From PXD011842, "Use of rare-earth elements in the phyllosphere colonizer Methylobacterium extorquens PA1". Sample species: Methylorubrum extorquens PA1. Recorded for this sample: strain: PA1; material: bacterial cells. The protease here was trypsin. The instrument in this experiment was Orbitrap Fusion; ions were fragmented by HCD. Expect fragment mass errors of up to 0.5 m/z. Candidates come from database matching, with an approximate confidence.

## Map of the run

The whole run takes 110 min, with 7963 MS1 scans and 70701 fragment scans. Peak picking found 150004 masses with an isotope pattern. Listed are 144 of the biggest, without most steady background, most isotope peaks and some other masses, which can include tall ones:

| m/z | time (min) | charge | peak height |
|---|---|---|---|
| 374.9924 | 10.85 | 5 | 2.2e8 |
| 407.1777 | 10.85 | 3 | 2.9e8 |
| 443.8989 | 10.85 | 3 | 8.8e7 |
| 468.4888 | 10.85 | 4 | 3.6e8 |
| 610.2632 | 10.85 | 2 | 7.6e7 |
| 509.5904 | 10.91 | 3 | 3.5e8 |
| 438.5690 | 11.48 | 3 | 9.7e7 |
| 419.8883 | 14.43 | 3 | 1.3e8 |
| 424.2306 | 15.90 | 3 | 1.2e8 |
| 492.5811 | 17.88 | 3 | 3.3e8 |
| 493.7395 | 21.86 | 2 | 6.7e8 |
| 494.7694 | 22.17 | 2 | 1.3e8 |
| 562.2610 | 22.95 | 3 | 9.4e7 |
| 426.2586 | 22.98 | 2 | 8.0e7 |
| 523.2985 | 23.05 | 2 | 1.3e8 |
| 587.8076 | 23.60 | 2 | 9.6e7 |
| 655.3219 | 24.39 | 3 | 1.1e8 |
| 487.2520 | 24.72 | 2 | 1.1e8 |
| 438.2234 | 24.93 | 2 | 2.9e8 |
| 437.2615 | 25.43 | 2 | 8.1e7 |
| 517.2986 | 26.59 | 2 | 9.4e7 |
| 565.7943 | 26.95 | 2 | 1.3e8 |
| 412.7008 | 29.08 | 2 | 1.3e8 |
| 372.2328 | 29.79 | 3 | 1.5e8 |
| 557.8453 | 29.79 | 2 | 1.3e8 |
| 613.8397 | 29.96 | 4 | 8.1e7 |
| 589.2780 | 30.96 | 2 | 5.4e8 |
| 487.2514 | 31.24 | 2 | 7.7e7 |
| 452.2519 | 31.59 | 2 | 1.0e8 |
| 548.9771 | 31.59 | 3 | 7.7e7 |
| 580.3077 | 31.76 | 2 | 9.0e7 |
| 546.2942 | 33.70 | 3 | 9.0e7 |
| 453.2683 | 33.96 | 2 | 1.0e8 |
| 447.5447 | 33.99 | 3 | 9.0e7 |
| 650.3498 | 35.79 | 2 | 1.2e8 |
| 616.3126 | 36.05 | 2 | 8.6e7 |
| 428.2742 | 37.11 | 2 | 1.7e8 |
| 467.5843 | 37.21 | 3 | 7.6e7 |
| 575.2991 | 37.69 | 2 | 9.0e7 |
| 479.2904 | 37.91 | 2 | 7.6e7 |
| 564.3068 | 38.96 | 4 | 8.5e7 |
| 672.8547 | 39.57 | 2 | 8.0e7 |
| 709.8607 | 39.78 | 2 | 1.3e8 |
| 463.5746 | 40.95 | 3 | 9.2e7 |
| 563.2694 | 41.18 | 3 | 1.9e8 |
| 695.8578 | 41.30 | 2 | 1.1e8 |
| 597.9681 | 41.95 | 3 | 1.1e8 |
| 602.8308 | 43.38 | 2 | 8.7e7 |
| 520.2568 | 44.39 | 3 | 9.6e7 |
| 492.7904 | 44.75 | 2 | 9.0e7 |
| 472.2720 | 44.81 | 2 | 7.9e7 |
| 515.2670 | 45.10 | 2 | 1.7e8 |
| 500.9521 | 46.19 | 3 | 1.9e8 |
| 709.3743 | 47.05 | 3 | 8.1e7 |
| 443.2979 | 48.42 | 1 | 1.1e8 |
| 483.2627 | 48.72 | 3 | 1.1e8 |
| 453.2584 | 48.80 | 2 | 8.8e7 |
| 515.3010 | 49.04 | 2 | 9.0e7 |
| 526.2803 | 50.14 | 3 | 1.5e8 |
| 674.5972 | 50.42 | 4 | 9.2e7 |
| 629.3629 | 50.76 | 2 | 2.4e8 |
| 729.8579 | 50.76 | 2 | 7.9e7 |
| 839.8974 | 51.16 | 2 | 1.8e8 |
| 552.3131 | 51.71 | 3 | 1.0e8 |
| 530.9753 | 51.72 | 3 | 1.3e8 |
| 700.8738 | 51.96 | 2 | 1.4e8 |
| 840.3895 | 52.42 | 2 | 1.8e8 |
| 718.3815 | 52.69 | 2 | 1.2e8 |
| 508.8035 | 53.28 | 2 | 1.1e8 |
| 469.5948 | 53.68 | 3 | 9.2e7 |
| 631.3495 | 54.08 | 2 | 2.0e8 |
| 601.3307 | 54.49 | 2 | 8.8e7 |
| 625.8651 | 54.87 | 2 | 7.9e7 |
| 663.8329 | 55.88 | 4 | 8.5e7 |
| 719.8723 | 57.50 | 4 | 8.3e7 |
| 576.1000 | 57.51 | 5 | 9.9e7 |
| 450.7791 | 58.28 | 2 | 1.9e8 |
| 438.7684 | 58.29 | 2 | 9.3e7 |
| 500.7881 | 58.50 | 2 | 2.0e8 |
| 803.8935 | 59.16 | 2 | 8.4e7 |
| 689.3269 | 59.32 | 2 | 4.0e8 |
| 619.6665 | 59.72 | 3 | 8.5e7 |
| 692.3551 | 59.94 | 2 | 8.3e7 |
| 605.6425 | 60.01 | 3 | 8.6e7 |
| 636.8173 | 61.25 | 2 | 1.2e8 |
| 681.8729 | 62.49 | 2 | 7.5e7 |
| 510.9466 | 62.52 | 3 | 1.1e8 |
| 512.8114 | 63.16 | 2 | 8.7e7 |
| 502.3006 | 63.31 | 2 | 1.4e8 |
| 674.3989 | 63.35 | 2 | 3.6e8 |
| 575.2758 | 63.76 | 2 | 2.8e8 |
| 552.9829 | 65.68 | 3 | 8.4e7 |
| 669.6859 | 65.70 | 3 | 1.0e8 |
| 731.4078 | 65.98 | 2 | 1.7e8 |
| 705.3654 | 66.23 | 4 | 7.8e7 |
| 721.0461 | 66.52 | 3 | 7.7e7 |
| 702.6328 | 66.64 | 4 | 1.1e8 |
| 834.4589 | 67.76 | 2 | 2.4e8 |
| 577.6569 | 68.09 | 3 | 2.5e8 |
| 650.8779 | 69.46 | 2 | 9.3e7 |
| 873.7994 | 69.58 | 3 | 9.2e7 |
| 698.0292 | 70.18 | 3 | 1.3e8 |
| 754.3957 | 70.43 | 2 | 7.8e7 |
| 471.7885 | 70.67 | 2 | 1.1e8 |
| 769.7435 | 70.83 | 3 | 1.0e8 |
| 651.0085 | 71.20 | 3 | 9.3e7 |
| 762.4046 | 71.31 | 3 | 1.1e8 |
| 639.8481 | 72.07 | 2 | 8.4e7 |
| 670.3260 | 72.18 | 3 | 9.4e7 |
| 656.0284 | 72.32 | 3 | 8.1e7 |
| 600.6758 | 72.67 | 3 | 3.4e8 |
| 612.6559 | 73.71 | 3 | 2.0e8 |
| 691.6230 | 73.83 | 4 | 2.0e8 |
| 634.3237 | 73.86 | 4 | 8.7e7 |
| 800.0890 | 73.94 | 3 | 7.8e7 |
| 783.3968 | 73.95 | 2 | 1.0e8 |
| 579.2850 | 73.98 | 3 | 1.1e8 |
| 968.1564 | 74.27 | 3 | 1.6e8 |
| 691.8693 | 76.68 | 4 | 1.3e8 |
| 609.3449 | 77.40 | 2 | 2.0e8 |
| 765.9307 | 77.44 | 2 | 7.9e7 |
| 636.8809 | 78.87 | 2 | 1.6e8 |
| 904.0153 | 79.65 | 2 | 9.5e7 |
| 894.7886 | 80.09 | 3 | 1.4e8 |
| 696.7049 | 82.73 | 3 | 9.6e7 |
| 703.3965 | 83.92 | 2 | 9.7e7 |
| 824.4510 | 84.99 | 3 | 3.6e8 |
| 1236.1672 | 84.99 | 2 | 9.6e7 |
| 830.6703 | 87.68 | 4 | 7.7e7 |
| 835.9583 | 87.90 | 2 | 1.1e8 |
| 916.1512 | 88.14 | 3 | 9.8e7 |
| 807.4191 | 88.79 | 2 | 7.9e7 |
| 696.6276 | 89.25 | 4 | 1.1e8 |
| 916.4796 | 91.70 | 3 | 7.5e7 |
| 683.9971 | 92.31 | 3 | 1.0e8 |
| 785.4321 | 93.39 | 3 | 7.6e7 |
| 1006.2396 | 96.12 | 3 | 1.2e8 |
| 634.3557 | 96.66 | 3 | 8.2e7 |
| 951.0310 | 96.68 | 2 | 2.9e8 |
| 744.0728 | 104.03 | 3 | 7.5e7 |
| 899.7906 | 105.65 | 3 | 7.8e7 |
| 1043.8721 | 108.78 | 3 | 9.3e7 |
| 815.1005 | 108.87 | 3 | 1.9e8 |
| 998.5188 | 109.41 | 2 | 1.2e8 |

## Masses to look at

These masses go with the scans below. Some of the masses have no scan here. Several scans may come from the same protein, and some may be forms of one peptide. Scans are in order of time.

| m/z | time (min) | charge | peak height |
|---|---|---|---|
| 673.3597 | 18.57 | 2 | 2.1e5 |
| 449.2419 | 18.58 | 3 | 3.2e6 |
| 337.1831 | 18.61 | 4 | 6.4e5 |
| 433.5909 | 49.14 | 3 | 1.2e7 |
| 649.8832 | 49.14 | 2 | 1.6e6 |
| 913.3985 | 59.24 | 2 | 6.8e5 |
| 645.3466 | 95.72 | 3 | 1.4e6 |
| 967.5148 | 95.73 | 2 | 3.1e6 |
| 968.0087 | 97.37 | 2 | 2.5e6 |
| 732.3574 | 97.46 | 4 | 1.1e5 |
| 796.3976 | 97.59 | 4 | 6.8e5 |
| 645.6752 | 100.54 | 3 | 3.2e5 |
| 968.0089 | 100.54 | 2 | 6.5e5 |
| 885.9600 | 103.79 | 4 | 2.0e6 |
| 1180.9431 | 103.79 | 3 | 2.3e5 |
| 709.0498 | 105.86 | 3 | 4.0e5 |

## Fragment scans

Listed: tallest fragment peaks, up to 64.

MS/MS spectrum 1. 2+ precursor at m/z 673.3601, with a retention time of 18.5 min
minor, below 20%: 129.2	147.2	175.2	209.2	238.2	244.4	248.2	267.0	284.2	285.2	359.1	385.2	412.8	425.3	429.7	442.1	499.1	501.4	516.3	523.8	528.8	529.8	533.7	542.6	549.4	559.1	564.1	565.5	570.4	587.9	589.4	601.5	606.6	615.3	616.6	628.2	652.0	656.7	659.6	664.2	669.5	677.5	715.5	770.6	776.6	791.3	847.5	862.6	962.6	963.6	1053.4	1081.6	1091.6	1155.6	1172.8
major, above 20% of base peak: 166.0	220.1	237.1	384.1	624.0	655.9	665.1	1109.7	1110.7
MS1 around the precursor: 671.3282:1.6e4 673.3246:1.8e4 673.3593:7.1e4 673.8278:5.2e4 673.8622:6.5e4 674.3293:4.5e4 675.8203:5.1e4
Fragment matches: {"y1-H2O": 129.2, "y1": 147.2, "a2": 209.2, "b2": 237.1, "y2": 248.2, "y3-H2O": 359.1, "b3": 384.1, "b3 isotope": 385.2, "b4": 499.1, "b5": 570.4, "y5-NH3": 589.4, "y5": 606.6, "y11++": 624.0, "prec-H2O++": 664.2, "b6": 669.5, "y6": 677.5, "y7": 776.6, "y8": 847.5, "y9": 962.6, "y9 isotope": 963.6, "b10-NH3": 1081.6, "y10-H2O": 1091.6, "y10": 1109.7, "y10 isotope": 1110.7}
What it could be:
* VHFDAVATKETK (confidence 99%)

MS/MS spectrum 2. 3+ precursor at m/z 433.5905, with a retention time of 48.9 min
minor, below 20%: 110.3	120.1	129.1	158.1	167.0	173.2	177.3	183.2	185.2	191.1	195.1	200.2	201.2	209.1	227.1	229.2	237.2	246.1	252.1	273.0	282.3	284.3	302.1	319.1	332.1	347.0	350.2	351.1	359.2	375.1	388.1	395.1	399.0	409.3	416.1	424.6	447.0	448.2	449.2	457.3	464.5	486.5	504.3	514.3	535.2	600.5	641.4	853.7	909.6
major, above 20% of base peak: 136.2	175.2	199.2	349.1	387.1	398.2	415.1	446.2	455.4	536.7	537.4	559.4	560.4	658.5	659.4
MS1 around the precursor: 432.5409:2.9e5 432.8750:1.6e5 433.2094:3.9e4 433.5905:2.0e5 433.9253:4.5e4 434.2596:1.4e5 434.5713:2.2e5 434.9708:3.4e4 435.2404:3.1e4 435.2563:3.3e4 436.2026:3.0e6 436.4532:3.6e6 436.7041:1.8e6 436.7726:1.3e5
Fragment matches: {"imm(H)": 110.3, "imm(Y)": 136.2, "y1-NH3": 158.1, "y1": 175.2, "a2": 199.2, "b2-H2O": 209.1, "b2": 227.1, "y2-NH3": 229.2, "y2": 246.1, "y3": 359.2, "y7++": 398.2, "y4": 446.2, "y9++": 455.4, "b5": 504.3, "y10++": 536.7, "y5": 559.4, "y5 isotope": 560.4, "b6": 641.4, "y6": 658.5, "y6 isotope": 659.4, "b8": 853.7, "y9": 909.6}
What it could be:
* LIYGGHVISLAR (confidence 99%)

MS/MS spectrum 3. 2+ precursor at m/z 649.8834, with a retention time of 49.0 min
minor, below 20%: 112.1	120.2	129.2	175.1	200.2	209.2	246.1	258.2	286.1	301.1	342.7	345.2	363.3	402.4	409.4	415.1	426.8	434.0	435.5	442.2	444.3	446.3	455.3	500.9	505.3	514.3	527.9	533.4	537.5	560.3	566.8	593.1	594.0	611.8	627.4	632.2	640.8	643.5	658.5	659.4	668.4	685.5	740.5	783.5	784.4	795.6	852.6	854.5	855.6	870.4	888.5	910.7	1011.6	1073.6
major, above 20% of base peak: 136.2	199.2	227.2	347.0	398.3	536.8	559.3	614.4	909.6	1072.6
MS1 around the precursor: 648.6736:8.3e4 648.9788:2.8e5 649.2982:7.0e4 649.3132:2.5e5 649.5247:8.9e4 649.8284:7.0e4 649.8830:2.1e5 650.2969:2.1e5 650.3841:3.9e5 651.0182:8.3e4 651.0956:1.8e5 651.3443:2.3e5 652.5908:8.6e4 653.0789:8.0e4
The same neutral mass as scan 2, at another charge and at about the same time. Shared peaks include that scan's y2, y4, y5, y6, y7++, y9, y9++ and y10++.
Fragment matches: {"imm(Y)": 136.2, "y1": 175.1, "a2": 199.2, "b2-H2O": 209.2, "b2": 227.2, "y2": 246.1, "y7++": 398.3, "y8++": 426.8, "y4": 446.3, "y9++": 455.3, "y10++": 536.8, "y5": 559.3, "y5 isotope": 560.3, "prec-H2O++": 640.8, "y6": 658.5, "b7": 740.5, "y7": 795.6, "y8": 852.6, "y9": 909.6, "y9 isotope": 910.7, "y10": 1072.6, "y10 isotope": 1073.6}
What it could be:
* LIYGGHVISLAR (confidence 99%)

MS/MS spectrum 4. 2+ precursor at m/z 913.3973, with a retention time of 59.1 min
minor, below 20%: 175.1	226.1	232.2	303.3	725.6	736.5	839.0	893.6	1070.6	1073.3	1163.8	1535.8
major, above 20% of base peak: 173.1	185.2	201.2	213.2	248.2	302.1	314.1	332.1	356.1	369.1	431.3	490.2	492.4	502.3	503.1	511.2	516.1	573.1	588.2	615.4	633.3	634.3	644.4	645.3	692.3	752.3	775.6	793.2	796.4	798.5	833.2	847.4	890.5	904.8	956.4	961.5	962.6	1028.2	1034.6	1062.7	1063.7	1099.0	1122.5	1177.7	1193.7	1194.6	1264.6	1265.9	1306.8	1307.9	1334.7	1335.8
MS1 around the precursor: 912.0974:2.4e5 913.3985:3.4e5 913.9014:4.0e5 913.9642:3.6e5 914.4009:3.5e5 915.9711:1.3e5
Fragment matches: {"b2": 173.1, "y1": 175.1, "y2": 232.2, "b3": 302.1, "y4": 431.3, "y5": 502.3, "y6": 573.1, "b6-H2O": 615.4, "b6": 633.3, "y7": 644.4, "y7 isotope": 645.3, "a7": 736.5, "y8": 775.6, "b8-H2O": 847.4, "y9": 890.5, "prec-H2O++": 904.8, "y10": 961.5, "y10 isotope": 962.6, "y11": 1062.7, "y12": 1193.7, "y13": 1264.6}
What it could be:
* TAEMEAMTADMAAAQAGR (confidence 99%)

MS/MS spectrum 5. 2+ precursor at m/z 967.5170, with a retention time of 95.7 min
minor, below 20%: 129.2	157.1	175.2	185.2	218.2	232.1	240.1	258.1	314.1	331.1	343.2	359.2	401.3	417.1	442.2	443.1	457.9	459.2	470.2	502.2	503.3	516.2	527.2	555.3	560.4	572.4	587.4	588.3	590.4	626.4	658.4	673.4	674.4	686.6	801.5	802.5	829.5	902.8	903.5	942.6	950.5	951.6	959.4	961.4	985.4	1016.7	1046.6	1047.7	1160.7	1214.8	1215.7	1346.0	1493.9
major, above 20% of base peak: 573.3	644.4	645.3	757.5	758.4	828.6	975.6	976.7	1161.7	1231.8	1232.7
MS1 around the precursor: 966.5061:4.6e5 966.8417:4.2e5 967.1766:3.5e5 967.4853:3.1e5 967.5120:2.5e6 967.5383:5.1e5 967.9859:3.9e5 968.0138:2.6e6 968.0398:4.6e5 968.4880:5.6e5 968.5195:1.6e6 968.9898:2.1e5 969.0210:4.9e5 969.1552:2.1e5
Fragment matches: {"a2 or y1-H2O": 157.1, "y1": 175.2, "b2": 185.2, "y2": 232.1, "b4-H2O": 401.3, "y4": 417.1, "b5-NH3": 516.2, "b6-H2O": 572.4, "b6-NH3": 573.3, "y6": 587.4, "b6": 590.4, "y7-H2O": 626.4, "y7": 644.4, "y7 isotope": 645.3, "b7-NH3": 686.6, "y8": 757.5, "y9": 828.6, "y9 isotope": 829.5, "b10-NH3": 942.6, "b10": 959.4, "y10": 975.6, "y11": 1046.6, "y12": 1160.7, "y13": 1231.8, "y13 isotope": 1232.7}
What it could be:
* ALSFNGLANAFAIGGINAGR (confidence 99%)

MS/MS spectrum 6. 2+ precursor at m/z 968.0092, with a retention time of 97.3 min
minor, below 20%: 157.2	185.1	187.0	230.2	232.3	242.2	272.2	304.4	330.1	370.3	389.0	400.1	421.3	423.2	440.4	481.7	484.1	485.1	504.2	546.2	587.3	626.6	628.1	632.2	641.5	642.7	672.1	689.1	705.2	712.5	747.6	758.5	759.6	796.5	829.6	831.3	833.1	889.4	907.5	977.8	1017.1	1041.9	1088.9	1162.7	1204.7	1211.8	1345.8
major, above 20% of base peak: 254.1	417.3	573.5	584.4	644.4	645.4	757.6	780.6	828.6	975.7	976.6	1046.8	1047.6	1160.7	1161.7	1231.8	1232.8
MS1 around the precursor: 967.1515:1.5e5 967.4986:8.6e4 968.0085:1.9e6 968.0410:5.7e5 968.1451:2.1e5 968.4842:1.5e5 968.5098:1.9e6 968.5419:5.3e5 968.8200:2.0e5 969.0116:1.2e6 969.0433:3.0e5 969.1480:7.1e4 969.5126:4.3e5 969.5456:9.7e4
Compared with scan 5, this peptide measures about 0.98 Da heavier. The peaks in common include scan 5's y2, y4, y6, y7, y8, y9, y10 and y11.
Fragment matches: {"a2 or y1-H2O": 157.2, "b2": 185.1, "y2": 232.3, "b3-H2O": 254.1, "b3": 272.2, "y4-NH3": 400.1, "y4": 417.3, "b6-NH3": 573.5, "y6": 587.3, "y7-H2O": 626.6, "y7": 644.4, "y7 isotope": 645.4, "y8": 757.6, "y8 isotope": 758.5, "y9": 828.6, "y9 isotope": 829.6, "b9": 889.4, "y10": 975.7, "y11": 1046.8, "b12-H2O": 1160.7, "y12": 1161.7, "y12 isotope": 1162.7, "y13": 1232.8, "y14": 1345.8}
What it could be:
* ALSFNGLAN[Deamidated]AFAIGGINAGR (confidence 60%)
* ALSFN[Deamidated]GLANAFAIGGINAGR (confidence 25%)

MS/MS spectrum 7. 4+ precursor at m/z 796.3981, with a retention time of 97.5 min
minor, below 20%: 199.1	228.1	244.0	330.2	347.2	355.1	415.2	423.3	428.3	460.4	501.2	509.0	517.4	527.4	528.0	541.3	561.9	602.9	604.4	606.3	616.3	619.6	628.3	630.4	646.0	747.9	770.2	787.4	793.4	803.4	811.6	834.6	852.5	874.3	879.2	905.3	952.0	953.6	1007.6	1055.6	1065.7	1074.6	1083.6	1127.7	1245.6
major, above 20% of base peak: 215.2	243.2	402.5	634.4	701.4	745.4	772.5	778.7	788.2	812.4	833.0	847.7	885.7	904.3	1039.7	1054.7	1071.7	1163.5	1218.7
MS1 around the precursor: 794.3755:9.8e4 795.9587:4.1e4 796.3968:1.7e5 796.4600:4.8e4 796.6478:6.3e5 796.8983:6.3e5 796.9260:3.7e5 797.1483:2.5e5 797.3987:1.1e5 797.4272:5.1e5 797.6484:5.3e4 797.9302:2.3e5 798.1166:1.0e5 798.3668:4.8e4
Fragment matches: {"a2": 215.2, "b2": 243.2, "b3": 330.2, "y3": 415.2, "y9++": 528.0, "b5-H2O": 541.3, "b6": 616.3, "b7": 745.4, "y6": 811.6, "y15++": 847.7, "y16++": 904.3, "y8": 953.6, "y19++": 1039.7, "y9": 1054.7, "y9 isotope": 1055.6, "y21++": 1163.5, "b12-H2O": 1245.6}
What it could be:
* IESTQGEIC[Carbamidomethyl]SGTLIAQDIVLTAAHC[Carbamidomethyl]VMHK (confidence 99%)

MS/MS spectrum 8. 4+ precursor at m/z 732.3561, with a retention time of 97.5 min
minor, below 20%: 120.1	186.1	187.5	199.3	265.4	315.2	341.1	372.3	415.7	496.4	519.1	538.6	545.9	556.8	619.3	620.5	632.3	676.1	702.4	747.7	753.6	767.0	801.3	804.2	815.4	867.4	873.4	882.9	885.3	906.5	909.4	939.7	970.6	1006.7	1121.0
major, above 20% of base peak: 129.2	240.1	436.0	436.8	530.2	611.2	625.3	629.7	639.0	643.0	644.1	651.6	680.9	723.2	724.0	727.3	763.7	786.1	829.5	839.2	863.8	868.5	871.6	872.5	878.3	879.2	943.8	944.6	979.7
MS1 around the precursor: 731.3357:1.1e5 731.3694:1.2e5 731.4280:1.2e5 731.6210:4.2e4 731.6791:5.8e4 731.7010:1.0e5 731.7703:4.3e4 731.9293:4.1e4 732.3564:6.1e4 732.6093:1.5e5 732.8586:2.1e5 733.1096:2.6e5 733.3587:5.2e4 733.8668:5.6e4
Fragment matches: nothing assigned
What it could be: none found

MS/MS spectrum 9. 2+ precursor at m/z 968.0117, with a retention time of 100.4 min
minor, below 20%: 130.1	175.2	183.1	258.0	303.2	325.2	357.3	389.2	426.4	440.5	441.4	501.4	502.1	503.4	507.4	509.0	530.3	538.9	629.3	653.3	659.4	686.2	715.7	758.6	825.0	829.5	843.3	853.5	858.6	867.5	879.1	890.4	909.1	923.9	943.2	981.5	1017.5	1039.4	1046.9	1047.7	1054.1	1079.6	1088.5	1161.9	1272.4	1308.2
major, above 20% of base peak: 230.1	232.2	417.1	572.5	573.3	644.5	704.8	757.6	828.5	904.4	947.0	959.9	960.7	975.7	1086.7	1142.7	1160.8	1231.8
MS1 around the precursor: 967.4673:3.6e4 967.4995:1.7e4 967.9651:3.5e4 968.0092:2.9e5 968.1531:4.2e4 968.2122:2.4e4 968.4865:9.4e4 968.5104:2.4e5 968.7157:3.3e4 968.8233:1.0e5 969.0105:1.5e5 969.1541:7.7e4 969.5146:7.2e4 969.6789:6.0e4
Relative to scan 5, this peptide measures about 0.99 Da heavier. The peaks in common include that scan's y2, y7, y8, y9, y10, y11, y12 and y13.
Fragment matches: {"y1": 175.2, "y2": 232.2, "y3": 303.2, "y5": 530.3, "b6-H2O": 573.3, "y7": 644.5, "y8": 757.6, "y9": 828.5, "y9 isotope": 829.5, "b10": 960.7, "y10": 975.7, "y11": 1046.9, "y12": 1160.8, "y12 isotope": 1161.9, "y13": 1231.8}
What it could be:
* ALSFN[Deamidated]GLANAFAIGGINAGR (confidence 90%)

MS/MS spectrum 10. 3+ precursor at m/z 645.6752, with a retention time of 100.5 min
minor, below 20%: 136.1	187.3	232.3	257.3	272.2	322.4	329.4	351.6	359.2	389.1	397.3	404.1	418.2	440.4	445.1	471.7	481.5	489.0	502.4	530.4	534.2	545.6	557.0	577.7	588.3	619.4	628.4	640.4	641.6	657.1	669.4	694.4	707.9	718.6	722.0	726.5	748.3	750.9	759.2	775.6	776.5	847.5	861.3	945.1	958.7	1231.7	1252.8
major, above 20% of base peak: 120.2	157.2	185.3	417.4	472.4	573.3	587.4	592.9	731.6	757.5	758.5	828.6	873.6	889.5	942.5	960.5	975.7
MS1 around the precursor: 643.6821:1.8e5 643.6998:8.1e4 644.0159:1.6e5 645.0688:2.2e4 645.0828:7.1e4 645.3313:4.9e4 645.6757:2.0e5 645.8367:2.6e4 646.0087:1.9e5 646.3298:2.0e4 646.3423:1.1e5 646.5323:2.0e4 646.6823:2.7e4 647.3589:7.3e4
The same neutral mass as scan 9, in a different charge state and at about the same time. Shared peaks include scan 9's b10, y2, y5, y8, y9, y10 and y13.
Fragment matches: {"imm(F)": 120.2, "a2 or y1-H2O": 157.2, "b2": 185.3, "y2": 232.3, "b3": 272.2, "y4": 417.4, "y4 isotope": 418.2, "y5": 530.4, "y6": 587.4, "y6 isotope": 588.3, "y8": 757.5, "y8 isotope": 758.5, "y16++": 759.2, "b8": 775.6, "y9": 828.6, "b9": 889.5, "b10-H2O": 942.5, "b10": 960.5, "y10": 975.7, "y13": 1231.7}
What it could be:
* ALSFN[Deamidated]GLANAFAIGGINAGR (confidence 95%)

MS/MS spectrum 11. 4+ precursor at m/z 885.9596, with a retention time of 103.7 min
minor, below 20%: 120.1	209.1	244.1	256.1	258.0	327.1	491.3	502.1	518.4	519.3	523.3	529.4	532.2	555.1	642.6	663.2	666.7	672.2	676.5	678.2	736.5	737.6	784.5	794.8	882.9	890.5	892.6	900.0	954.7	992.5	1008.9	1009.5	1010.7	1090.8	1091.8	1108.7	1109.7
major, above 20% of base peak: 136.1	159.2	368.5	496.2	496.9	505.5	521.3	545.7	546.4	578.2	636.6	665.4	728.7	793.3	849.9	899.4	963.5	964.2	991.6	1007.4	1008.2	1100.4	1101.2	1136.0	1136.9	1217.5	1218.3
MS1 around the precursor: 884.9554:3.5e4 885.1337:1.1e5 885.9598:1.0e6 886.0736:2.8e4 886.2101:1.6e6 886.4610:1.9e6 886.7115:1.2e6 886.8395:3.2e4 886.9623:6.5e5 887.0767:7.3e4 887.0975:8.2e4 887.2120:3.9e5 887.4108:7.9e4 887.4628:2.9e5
Fragment matches: {"imm(F)": 120.1, "imm(Y)": 136.1, "imm(W)": 159.2, "b10++": 505.5, "b5": 518.4, "y10++": 521.3, "y5": 529.4, "b12++": 636.6, "y12++": 642.6, "b6": 665.4, "b13++ or y19+++": 672.2, "y13++": 678.2, "y14++": 728.7, "b7": 736.5, "b7 isotope": 737.6, "b8": 793.3, "y16++": 849.9, "y17++": 899.4, "y18-H2O++": 954.7, "y18++": 963.5, "y19++": 1007.4, "y28+++": 1008.9, "b10": 1009.5, "y20++": 1100.4, "b11": 1108.7, "b11 isotope": 1109.7, "y21++": 1136.0, "y22++": 1217.5}
What it could be:
* HVAPLFAGDTVYAWSEVLETAELPGRSDIGALR (confidence 99%)

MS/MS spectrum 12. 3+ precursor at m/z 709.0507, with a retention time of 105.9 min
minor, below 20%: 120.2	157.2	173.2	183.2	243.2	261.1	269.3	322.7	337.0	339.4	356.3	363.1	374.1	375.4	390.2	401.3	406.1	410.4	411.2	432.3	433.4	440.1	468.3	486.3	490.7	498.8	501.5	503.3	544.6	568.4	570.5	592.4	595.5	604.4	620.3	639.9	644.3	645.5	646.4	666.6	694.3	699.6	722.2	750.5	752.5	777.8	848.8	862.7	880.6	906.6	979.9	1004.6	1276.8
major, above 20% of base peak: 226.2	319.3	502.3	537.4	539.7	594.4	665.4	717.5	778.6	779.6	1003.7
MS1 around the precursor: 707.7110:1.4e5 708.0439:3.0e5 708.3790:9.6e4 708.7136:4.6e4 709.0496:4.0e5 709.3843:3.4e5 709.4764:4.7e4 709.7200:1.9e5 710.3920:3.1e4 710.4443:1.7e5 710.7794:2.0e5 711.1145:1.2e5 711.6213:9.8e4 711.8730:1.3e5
Fragment matches: nothing assigned
What it could be: no reliable match

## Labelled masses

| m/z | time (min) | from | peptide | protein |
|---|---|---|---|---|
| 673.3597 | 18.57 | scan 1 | VHFDAVATKETK | MaoC family dehydratase (A0AAX3WCD1) |
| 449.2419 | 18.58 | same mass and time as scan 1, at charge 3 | VHFDAVATKETK | MaoC family dehydratase (A0AAX3WCD1) |
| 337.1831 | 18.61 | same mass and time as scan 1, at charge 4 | VHFDAVATKETK | MaoC family dehydratase (A0AAX3WCD1) |
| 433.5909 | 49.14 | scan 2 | LIYGGHVISLAR | MaoC family dehydratase (A0AAX3WCD1) |
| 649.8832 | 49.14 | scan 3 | LIYGGHVISLAR | MaoC family dehydratase (A0AAX3WCD1) |
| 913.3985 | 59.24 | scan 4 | TAEMEAMTADMAAAQAGR | Putative peptidase (A0A1P8QWQ3) |
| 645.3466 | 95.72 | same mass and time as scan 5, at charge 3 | ALSFNGLANAFAIGGINAGR | MaoC family dehydratase (A0AAX3WCD1) |
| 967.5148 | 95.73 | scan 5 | ALSFNGLANAFAIGGINAGR | MaoC family dehydratase (A0AAX3WCD1) |
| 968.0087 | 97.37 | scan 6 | ALSFNGLAN[Deamidated]AFAIGGINAGR (site uncertain) | MaoC family dehydratase (A0AAX3WCD1) |
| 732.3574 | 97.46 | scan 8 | no label | - |
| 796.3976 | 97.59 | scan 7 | IESTQGEIC[Carbamidomethyl]SGTLIAQDIVLTAAHC[Carbamidomethyl]VMHK | Putative peptidase (A0A1P8QWQ3) |
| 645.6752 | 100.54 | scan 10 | ALSFN[Deamidated]GLANAFAIGGINAGR | MaoC family dehydratase (A0AAX3WCD1) |
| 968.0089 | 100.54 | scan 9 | ALSFN[Deamidated]GLANAFAIGGINAGR | MaoC family dehydratase (A0AAX3WCD1) |
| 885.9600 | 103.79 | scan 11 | HVAPLFAGDTVYAWSEVLETAELPGRSDIGALR | MaoC family dehydratase (A0AAX3WCD1) |
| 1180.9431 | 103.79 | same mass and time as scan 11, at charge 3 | HVAPLFAGDTVYAWSEVLETAELPGRSDIGALR | MaoC family dehydratase (A0AAX3WCD1) |
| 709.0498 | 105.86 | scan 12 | no label | - |

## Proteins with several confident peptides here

- Scans 1, 2, 3, 5, 6, 9, 10 and 11: 4 peptides of MaoC family dehydratase (KEC54_21300, A0AAX3WCD1, Methylorubrum extorquens). These scans cover residues 230-241 and 246-310 of its 348 residues.
- Scans 4 and 7: 2 peptides of Putative peptidase (KEC54_08320, A0A1P8QWQ3, Methylorubrum extorquens). These scans cover residues 44-72 and 252-269 of its 282 residues.